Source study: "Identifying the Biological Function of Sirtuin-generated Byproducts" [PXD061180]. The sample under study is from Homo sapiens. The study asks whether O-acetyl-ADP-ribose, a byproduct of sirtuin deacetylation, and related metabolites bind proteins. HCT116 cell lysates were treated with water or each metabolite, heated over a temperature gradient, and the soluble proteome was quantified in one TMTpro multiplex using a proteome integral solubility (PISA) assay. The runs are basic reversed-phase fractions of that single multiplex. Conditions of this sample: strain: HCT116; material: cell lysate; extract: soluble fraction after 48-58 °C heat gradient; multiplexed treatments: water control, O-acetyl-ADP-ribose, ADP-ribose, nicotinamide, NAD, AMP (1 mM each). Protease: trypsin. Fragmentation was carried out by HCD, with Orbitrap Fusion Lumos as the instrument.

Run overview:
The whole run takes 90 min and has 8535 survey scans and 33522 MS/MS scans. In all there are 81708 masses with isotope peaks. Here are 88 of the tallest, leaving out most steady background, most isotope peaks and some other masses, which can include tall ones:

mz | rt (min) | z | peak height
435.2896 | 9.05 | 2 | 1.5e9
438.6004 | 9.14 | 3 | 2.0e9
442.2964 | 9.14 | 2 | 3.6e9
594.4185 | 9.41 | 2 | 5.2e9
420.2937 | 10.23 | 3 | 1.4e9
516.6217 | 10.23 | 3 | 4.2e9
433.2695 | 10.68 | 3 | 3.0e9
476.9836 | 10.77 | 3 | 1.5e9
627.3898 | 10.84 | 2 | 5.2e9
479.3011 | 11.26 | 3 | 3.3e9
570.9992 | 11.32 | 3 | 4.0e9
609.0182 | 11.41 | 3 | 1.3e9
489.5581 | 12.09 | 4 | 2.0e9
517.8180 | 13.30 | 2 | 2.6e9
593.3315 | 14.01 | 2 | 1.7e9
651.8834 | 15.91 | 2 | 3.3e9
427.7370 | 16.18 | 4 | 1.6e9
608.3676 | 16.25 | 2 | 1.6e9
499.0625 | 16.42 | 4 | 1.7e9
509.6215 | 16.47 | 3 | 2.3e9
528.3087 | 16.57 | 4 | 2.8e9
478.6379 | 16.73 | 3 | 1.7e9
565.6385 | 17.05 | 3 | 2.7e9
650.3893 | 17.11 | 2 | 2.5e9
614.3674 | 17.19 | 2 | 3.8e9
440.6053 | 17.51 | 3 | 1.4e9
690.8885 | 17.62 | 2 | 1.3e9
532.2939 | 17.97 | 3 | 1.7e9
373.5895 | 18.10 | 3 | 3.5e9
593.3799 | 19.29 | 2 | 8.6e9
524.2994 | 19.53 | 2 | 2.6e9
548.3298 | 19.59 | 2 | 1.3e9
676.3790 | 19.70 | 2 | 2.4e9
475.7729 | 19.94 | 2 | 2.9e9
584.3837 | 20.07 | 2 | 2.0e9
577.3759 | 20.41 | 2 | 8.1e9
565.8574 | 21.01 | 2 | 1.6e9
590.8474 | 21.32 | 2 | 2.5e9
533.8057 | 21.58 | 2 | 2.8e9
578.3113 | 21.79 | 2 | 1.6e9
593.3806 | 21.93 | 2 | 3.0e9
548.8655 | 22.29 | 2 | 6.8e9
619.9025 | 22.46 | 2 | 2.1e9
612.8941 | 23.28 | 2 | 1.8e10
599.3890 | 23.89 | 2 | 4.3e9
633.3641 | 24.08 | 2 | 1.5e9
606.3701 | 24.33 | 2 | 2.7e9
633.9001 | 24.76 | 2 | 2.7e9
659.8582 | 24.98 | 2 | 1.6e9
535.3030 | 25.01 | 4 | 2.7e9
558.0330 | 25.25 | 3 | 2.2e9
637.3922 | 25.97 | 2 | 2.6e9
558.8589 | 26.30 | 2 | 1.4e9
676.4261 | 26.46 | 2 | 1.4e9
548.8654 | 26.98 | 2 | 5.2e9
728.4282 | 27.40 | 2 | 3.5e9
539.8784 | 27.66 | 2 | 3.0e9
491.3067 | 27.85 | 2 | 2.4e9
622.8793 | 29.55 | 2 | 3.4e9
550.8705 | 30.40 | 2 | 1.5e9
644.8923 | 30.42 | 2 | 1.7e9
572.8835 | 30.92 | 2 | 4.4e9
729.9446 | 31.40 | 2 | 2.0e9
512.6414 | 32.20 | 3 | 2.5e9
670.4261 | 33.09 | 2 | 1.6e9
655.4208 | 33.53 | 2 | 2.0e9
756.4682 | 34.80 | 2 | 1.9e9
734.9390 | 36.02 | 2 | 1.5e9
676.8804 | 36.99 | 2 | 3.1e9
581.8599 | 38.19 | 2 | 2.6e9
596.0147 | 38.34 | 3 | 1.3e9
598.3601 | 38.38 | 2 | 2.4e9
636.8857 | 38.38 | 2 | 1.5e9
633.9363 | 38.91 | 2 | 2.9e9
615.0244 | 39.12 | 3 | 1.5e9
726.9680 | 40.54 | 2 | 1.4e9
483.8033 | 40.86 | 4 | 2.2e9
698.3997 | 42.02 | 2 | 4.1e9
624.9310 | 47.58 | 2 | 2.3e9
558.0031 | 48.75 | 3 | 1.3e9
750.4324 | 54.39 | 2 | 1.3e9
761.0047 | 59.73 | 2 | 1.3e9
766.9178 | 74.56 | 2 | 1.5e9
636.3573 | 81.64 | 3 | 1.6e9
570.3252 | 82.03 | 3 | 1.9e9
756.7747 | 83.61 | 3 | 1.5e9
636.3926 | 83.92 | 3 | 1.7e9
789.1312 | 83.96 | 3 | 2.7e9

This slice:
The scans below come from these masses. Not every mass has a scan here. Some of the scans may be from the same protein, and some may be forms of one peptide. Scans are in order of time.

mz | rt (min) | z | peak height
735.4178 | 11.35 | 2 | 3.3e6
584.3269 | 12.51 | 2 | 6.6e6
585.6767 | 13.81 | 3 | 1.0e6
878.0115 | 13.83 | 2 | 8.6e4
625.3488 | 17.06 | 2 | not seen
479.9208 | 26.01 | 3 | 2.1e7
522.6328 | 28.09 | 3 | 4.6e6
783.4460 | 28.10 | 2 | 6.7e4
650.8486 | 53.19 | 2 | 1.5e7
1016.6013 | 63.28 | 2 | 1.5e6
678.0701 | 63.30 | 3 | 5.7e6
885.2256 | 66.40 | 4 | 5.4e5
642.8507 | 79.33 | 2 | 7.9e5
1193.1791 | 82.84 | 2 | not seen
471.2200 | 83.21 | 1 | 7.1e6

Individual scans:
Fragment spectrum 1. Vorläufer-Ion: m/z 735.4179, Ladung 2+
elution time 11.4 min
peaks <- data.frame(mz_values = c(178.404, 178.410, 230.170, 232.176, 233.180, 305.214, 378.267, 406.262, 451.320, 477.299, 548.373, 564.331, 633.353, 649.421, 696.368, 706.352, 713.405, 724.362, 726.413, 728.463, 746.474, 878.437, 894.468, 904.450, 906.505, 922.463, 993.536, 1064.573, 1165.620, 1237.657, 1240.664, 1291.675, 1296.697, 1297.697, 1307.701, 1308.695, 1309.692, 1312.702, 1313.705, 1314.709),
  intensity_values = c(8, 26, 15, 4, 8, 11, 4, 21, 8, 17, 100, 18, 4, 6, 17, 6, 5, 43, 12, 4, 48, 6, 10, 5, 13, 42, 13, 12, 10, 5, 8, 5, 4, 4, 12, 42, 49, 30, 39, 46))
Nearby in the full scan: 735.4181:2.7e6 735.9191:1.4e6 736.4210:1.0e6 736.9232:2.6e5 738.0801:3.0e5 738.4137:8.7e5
Explained peaks:
- 305.214: whole tag
- 378.267: a(1)+
- 406.262: b(1)+
- 451.320: y(1)+
- 477.299: b(2)+
- 548.373: y(2)+
- 564.331: b(3)+
- 649.421: y(3)+
- 696.368: a(4)+
- 706.352: b(4)-H2O+
- 724.362: b(4)+
- 726.413: p-H2O++
- 728.463: y(4)-H2O+
- 746.474: y(4)+
- 894.468: a(6)+
- 904.450: b(6)-H2O+
- 906.505: y(5)+
- 922.463: b(6)+
- 993.536: y(6)+
- 1064.573: y(7)+
Best hit: [+304.2071]-TASC[+57.0215]PTPK[+304.2071]
Estimated confidence: secure, 99%
Protein: Gephyrin (GPHN, Q9NQX3)

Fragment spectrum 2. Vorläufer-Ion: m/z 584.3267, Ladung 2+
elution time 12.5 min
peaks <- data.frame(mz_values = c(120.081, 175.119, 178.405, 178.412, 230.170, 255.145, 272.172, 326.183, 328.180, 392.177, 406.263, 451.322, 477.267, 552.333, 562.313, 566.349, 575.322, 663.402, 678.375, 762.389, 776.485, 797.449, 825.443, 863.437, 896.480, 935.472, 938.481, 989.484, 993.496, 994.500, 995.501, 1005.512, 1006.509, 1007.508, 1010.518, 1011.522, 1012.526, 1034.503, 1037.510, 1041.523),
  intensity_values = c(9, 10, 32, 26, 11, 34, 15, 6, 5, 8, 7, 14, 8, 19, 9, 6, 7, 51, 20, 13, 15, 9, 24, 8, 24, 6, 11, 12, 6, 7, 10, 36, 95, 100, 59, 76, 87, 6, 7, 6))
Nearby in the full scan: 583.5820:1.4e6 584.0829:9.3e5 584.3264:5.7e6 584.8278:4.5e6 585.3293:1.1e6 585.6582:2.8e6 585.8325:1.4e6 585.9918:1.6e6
Explained peaks:
- 120.081: immonium F
- 175.119: y(1)+
- 255.145: y(2)-NH3+
- 272.172: y(2)+
- 326.183: y(3)-NH3+
- 406.263: b(1)+
- 575.322: p-H2O++
- 678.375: b(5)+
- 762.389: y(8)+
- 797.449: a(6)+
- 825.443: b(6)+
- 896.480: b(7)+
Best hit: [+304.2071]-TGGTGFAPR
Estimated confidence: secure, 99%
Protein: Gephyrin (GPHN, Q9NQX3)

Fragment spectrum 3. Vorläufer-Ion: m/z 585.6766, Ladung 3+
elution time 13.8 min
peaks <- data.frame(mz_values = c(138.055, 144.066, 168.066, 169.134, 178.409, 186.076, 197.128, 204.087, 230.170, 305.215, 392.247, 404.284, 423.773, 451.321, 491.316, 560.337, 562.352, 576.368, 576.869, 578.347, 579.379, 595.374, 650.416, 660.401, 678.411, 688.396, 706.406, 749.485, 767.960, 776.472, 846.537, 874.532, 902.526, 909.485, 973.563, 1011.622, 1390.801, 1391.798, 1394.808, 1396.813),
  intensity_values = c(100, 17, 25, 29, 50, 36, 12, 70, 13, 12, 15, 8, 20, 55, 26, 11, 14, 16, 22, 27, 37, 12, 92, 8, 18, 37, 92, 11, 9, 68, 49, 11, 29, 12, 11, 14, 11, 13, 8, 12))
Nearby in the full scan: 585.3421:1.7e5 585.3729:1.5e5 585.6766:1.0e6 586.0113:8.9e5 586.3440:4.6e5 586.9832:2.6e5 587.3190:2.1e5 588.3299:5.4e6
Explained peaks:
- 138.055: oxonium HexNAc fragment
- 144.066: oxonium HexNAc fragment
- 168.066: oxonium HexNAc-2H2O
- 169.134: internal PV-CO
- 186.076: oxonium HexNAc-H2O
- 197.128: internal PV
- 204.087: oxonium HexNAc
- 305.215: whole tag
- 392.247: b(1)+
- 423.773: y(5)++
- 451.321: y(1)+
- 491.316: b(2)+
- 560.337: b(3)-H2O+
- 562.352: y(2)-NH3+
- 578.347: b(3)+
- 579.379: y(2)+
- 650.416: y(3)+
- 678.411: a(4)+
- 688.396: b(4)-H2O+
- 706.406: b(4)+
- 749.485: y(4)+
- 776.472: Y0++
- 846.537: y(5)+
- 874.532: a(6)+
- 902.526: b(6)+
- 973.563: b(7)+
Best hit: [+304.2071]-SVSQPVAQK[+304.2071] with O-linked sugar of composition HexNAc1 (+203.079 Da) (unlocalised)
Estimated confidence: probable, 90%
Protein: Probable JmjC domain-containing histone demethylation protein 2C (JMJD1C, Q15652)

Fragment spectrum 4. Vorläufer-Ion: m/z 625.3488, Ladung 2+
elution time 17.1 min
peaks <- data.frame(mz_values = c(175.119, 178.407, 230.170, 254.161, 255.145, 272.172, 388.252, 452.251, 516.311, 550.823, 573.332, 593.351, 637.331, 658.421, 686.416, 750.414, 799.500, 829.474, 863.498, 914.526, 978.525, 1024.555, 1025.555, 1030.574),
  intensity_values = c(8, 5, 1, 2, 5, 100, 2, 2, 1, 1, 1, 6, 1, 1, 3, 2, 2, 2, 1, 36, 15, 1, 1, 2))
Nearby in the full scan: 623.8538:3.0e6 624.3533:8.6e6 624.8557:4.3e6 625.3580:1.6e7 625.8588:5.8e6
Explained peaks:
- 175.119: y(1)+
- 254.161: y(2)-H2O+
- 255.145: y(2)-NH3+
- 272.172: y(2)+
- 452.251: b(1)+
- 516.311: b(2)-CH4SO+
- 573.332: b(3)-CH4SO+
- 593.351: p-CH4SO++
- 637.331: b(3)+
- 686.416: b(4)-CH4SO+
- 750.414: b(4)+
- 799.500: b(5)-CH4SO+
- 863.498: b(5)+
- 914.526: b(6)-CH4SO+
- 978.525: b(6)+
Best hit: [+304.2071]-M[+15.9949]QGILDPR
Estimated confidence: secure, 99%
Protein: Gephyrin (GPHN, Q9NQX3)

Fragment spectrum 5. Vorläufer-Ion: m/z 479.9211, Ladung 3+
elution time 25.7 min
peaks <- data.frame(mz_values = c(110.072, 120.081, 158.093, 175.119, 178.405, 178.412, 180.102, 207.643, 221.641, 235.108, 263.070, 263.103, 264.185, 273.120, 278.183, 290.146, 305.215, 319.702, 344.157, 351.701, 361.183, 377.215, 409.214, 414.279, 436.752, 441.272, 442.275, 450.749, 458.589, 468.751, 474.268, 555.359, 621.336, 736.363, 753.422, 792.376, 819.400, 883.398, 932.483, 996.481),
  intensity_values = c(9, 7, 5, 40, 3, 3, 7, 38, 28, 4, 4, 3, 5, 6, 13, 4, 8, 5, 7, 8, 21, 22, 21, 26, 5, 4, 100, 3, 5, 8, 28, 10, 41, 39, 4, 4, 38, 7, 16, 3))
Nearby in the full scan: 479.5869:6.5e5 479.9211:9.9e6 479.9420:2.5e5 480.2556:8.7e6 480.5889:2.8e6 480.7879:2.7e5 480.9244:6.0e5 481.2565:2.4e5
Explained peaks:
- 110.072: immonium H
- 120.081: immonium F
- 158.093: y(1)-NH3+
- 175.119: y(1)+
- 221.641: b(1)++
- 235.108: internal DF-CO
- 263.070: internal M[+15.9949]D
- 263.103: internal DF
- 273.120: y(2)-NH3+
- 278.183: b(2)++
- 290.146: y(2)+
- 305.215: whole tag
- 344.157: y(3)-NH3+
- 351.701: b(3)++
- 361.183: y(3)+
- 409.214: b(4)++
- 414.279: a(1)+
- 442.275: b(1)+
- 458.589: p-CH4SO+++
- 474.268: y(4)+
- 555.359: b(2)+
- 621.336: y(5)+
- 736.363: y(6)+
- 753.422: b(4)-CH4SO+
- 819.400: y(7)-CH4SO+
- 883.398: y(7)+
- 932.483: y(8)-CH4SO+
- 996.481: y(8)+
Best hit: [+304.2071]-HLM[+15.9949]DFLADR
Estimated confidence: secure, 99%
Protein: Complement component 1 Q subcomponent-binding protein, mitochondrial (C1QBP, Q07021)

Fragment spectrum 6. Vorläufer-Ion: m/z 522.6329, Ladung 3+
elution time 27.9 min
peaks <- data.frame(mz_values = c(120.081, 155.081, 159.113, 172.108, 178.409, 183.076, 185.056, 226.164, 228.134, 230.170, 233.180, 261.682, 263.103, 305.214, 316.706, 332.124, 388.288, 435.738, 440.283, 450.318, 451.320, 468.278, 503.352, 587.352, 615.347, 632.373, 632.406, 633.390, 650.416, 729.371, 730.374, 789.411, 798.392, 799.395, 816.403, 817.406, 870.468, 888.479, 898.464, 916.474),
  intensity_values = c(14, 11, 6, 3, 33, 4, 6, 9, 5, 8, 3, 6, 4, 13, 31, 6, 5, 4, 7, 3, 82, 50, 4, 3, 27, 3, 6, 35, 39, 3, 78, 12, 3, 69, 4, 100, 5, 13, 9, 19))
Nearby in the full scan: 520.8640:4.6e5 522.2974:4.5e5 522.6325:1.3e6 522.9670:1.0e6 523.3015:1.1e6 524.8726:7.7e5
Explained peaks:
- 120.081: immonium F
- 226.164: y(1)++
- 228.134: internal VQ
- 261.682: y(2)++
- 263.103: internal FD
- 305.214: whole tag
- 440.283: a(1)+
- 451.320: y(1)+
- 468.278: b(1)+
- 587.352: a(2)+
- 615.347: b(2)+
- 632.406: y(3)-H2O+
- 633.390: y(3)-NH3+
- 650.416: y(3)+
- 730.374: b(3)+
- 789.411: a(4)+
- 799.395: b(4)-H2O+
- 817.406: b(4)+
- 888.479: a(5)+
- 898.464: b(5)-H2O+
- 916.474: b(5)+
Best hit: [+304.2071]-YFDSVQAK[+304.2071]
Estimated confidence: secure, 99%
Protein: E3 ubiquitin-protein ligase UBR2 (UBR2, Q8IWV8)

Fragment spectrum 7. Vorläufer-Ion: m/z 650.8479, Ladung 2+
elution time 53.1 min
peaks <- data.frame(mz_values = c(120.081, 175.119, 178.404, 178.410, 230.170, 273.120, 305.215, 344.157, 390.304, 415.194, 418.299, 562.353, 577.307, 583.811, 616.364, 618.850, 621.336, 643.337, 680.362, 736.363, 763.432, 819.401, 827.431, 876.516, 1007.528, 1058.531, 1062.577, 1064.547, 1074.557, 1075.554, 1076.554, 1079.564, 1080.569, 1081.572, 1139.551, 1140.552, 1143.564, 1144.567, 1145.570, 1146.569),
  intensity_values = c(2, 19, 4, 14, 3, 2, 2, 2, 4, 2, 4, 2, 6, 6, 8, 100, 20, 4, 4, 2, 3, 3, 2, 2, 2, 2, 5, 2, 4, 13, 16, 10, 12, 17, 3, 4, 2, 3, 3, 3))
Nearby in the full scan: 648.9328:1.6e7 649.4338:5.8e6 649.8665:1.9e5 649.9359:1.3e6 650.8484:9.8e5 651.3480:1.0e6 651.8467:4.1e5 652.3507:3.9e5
Against scan 5, this peptide measures about 137.06 Da lighter. The peaks in common include that scan's y(1)+, y(5)+ and y(6)+. Shifted by that mass: that scan's b(2)+ to 418.299 (b(1)+ here).
Explained peaks:
- 120.081: immonium F
- 175.119: y(1)+
- 273.120: y(2)-NH3+
- 305.215: whole tag
- 344.157: y(3)-NH3+
- 390.304: a(1)+
- 418.299: b(1)+
- 616.364: b(3)-CH4SO+
- 618.850: p-CH4SO++
- 621.336: y(5)+
- 680.362: b(3)+
- 736.363: y(6)+
- 763.432: b(4)-CH4SO+
- 819.401: y(7)-CH4SO+
- 827.431: b(4)+
- 876.516: b(5)-CH4SO+
- 1062.577: b(7)-CH4SO+
Best hit: [+304.2071]-LM[+15.9949]DFLADR
Estimated confidence: secure, 99%
Protein: Complement component 1 Q subcomponent-binding protein, mitochondrial (C1QBP, Q07021)

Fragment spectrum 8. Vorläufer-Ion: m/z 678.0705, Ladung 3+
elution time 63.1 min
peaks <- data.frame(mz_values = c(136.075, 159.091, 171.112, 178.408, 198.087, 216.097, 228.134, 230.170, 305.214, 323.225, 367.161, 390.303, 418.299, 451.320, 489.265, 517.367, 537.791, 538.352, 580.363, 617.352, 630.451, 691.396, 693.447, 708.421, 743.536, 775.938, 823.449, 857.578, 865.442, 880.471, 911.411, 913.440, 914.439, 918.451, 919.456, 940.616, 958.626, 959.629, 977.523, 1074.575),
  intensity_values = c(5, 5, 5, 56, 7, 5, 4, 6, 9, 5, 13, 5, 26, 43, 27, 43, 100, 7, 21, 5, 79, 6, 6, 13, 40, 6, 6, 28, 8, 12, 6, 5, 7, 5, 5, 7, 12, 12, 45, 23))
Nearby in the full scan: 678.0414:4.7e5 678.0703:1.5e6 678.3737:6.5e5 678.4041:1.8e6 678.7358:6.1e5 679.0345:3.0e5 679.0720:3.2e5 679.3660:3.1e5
Explained peaks:
- 198.087: internal NT-H2O
- 216.097: internal NT
- 228.134: internal IN
- 305.214: whole tag
- 367.161: internal PPGD
- 390.303: a(1)+
- 418.299: b(1)+
- 451.320: y(1)+
- 489.265: y(6)++
- 517.367: b(2)+
- 537.791: y(7)++
- 580.363: y(2)+
- 630.451: b(3)+
- 691.396: y(3)-NH3+
- 708.421: y(3)+
- 743.536: b(4)+
- 823.449: y(4)+
- 857.578: b(5)+
- 880.471: y(5)+
- 940.616: b(6)-H2O+
- 958.626: b(6)+
- 959.629: b(6)+ isotope
- 977.523: y(6)+
- 1074.575: y(7)+
Best hit: [+304.2071]-LVLINTPPGDQEK[+304.2071]
Estimated confidence: secure, 99%
Protein: Putative hydroxypyruvate isomerase (HYI, Q5T013)

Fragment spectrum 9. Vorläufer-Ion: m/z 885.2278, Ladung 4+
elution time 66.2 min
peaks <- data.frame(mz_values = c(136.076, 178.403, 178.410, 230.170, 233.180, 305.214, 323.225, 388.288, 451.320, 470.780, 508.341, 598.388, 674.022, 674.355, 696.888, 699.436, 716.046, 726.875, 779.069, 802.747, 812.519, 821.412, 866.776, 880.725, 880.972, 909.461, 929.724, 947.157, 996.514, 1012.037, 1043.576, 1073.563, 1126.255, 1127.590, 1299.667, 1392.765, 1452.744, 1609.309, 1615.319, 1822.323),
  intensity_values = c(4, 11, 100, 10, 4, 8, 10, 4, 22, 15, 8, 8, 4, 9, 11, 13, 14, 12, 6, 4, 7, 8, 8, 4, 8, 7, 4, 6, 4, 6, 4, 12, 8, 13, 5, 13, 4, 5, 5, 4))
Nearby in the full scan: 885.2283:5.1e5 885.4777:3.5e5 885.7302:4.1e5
Explained peaks:
- 136.076: immonium Y
- 305.214: whole tag
- 451.320: y(1)+
- 470.780: b(6)++
- 598.388: y(2)+
- 696.888: y(9)++
- 699.436: y(3)+
- 716.046: b(13)+++
- 726.875: b(10)++
- 812.519: y(4)+
- 866.776: b(17)+++
- 880.725: p-H2O++++
- 880.972: p-NH3++++
- 909.461: b(18)+++
- 947.157: b(19)+++
- 1043.576: y(12)++
- 1073.563: b(13)++
- 1299.667: b(17)++
- 1392.765: y(9)+
- 1452.744: b(10)+
Best hit: [+304.2071]-RPPGLDYSFDTC[+57.0215]K[+304.2071]PPEEQLTFK[+304.2071]
Estimated confidence: probable, 90%
Protein: Fibroblast growth factor receptor 3 (FGFR3, P22607)

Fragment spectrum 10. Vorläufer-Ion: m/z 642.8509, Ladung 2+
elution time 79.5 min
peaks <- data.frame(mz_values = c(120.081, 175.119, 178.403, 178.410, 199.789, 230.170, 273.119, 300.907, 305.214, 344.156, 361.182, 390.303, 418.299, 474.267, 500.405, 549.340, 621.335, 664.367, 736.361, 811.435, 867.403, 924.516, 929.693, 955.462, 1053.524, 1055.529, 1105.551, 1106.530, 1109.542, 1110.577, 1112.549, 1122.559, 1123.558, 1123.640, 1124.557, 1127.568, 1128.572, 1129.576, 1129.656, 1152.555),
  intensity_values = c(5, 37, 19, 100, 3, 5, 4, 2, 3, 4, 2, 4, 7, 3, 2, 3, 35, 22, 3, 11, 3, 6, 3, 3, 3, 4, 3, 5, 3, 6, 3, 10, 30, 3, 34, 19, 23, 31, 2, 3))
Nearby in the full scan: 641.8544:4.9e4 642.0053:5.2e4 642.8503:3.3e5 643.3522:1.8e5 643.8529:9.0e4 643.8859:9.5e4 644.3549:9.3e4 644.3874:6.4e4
Relative to scan 7, this peptide measures about 15.99 Da lighter. The peaks in common include scan 7's b(1)+, y(1)+, y(5)+ and y(6)+. Moved by the same mass: that scan's b(3)+ to 664.367, b(4)+ to 811.435.
Explained peaks:
- 120.081: immonium F
- 175.119: y(1)+
- 273.119: y(2)-NH3+
- 305.214: whole tag
- 344.156: y(3)-NH3+
- 361.182: y(3)+
- 390.303: a(1)+
- 418.299: b(1)+
- 474.267: y(4)+
- 549.340: b(2)+
- 621.335: y(5)+
- 664.367: b(3)+
- 736.361: y(6)+
- 811.435: b(4)+
- 867.403: y(7)+
- 924.516: b(5)+
- 1110.577: b(7)+
Best hit: [+304.2071]-LMDFLADR
Estimated confidence: secure, 99%
Protein: Complement component 1 Q subcomponent-binding protein, mitochondrial (C1QBP, Q07021)

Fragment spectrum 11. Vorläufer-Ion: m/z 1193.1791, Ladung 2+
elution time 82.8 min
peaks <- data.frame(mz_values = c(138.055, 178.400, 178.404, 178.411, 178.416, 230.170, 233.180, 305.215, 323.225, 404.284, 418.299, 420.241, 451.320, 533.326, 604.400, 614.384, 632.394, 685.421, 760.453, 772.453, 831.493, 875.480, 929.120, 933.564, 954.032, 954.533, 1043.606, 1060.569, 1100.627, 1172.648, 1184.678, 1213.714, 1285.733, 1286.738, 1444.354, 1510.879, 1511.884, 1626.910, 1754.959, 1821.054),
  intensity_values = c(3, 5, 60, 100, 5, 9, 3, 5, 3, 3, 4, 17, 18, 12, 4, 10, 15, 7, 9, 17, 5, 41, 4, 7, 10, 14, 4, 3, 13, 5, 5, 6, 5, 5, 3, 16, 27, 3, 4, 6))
Explained peaks:
- 305.215: whole tag
- 420.241: b(1)+
- 451.320: y(1)+
- 533.326: b(2)+
- 604.400: a(3)+
- 614.384: y(2)+
- 632.394: b(3)+
- 685.421: y(3)+
- 760.453: b(4)+
- 772.453: y(4)+
- 875.480: b(5)+
- 1043.606: y(7)+
- 1100.627: y(8)+
- 1172.648: b(8)+
- 1184.678: p-NH3++
- 1213.714: y(9)+
- 1285.733: b(9)+
- 1286.738: b(9)+ isotope
- 1510.879: y(12)+
- 1511.884: y(12)+ isotope
- 1754.959: b(15)-NH3+
Best hit: [+304.2071]-DLVQDPSLLGGTISAYK[+304.2071]
Estimated confidence: secure, 99%
Protein: Gephyrin (GPHN, Q9NQX3)

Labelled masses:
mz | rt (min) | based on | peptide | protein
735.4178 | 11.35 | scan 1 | [+304.2071]-TASC[+57.0215]PTPK[+304.2071] | GPHN
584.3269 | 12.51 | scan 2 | [+304.2071]-TGGTGFAPR | GPHN
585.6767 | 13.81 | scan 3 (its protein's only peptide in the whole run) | [+304.2071]-SVSQPVAQK[+304.2071] plus O-linked sugar of composition HexNAc1 (+203.079 Da), site not determined | JMJD1C (rests on one peptide)
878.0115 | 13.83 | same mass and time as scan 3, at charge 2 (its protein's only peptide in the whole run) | [+304.2071]-SVSQPVAQK[+304.2071] with O-linked sugar of composition HexNAc1 (+203.079 Da); the site is not settled | JMJD1C (rests on one peptide)
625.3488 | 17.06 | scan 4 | [+304.2071]-M[+15.9949]QGILDPR | GPHN
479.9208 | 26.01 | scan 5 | [+304.2071]-HLM[+15.9949]DFLADR | C1QBP
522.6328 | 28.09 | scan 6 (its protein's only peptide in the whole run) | [+304.2071]-YFDSVQAK[+304.2071] | UBR2 (rests on one peptide)
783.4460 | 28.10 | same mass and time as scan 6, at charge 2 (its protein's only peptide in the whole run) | [+304.2071]-YFDSVQAK[+304.2071] | UBR2 (rests on one peptide)
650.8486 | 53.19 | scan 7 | [+304.2071]-LM[+15.9949]DFLADR | C1QBP
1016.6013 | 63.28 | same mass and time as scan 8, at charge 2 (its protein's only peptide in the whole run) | [+304.2071]-LVLINTPPGDQEK[+304.2071] | HYI (rests on one peptide)
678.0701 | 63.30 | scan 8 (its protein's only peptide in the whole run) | [+304.2071]-LVLINTPPGDQEK[+304.2071] | HYI (rests on one peptide)
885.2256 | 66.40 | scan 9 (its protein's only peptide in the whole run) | [+304.2071]-RPPGLDYSFDTC[+57.0215]K[+304.2071]PPEEQLTFK[+304.2071] | FGFR3 (rests on one peptide)
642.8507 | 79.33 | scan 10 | [+304.2071]-LMDFLADR | C1QBP
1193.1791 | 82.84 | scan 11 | [+304.2071]-DLVQDPSLLGGTISAYK[+304.2071] | GPHN
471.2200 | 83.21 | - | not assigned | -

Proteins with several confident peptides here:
- Scans 1, 2, 4 and 11: 4 peptides of Gephyrin (GPHN, Q9NQX3). These scans cover residues 41-57, 85-93, 281-288 and 646-653 of its 736 residues.
- Scans 5, 7 and 10: 2 peptides of Complement component 1 Q subcomponent-binding protein, mitochondrial (C1QBP, Q07021). These scans cover residues 238-246 of its 282 residues.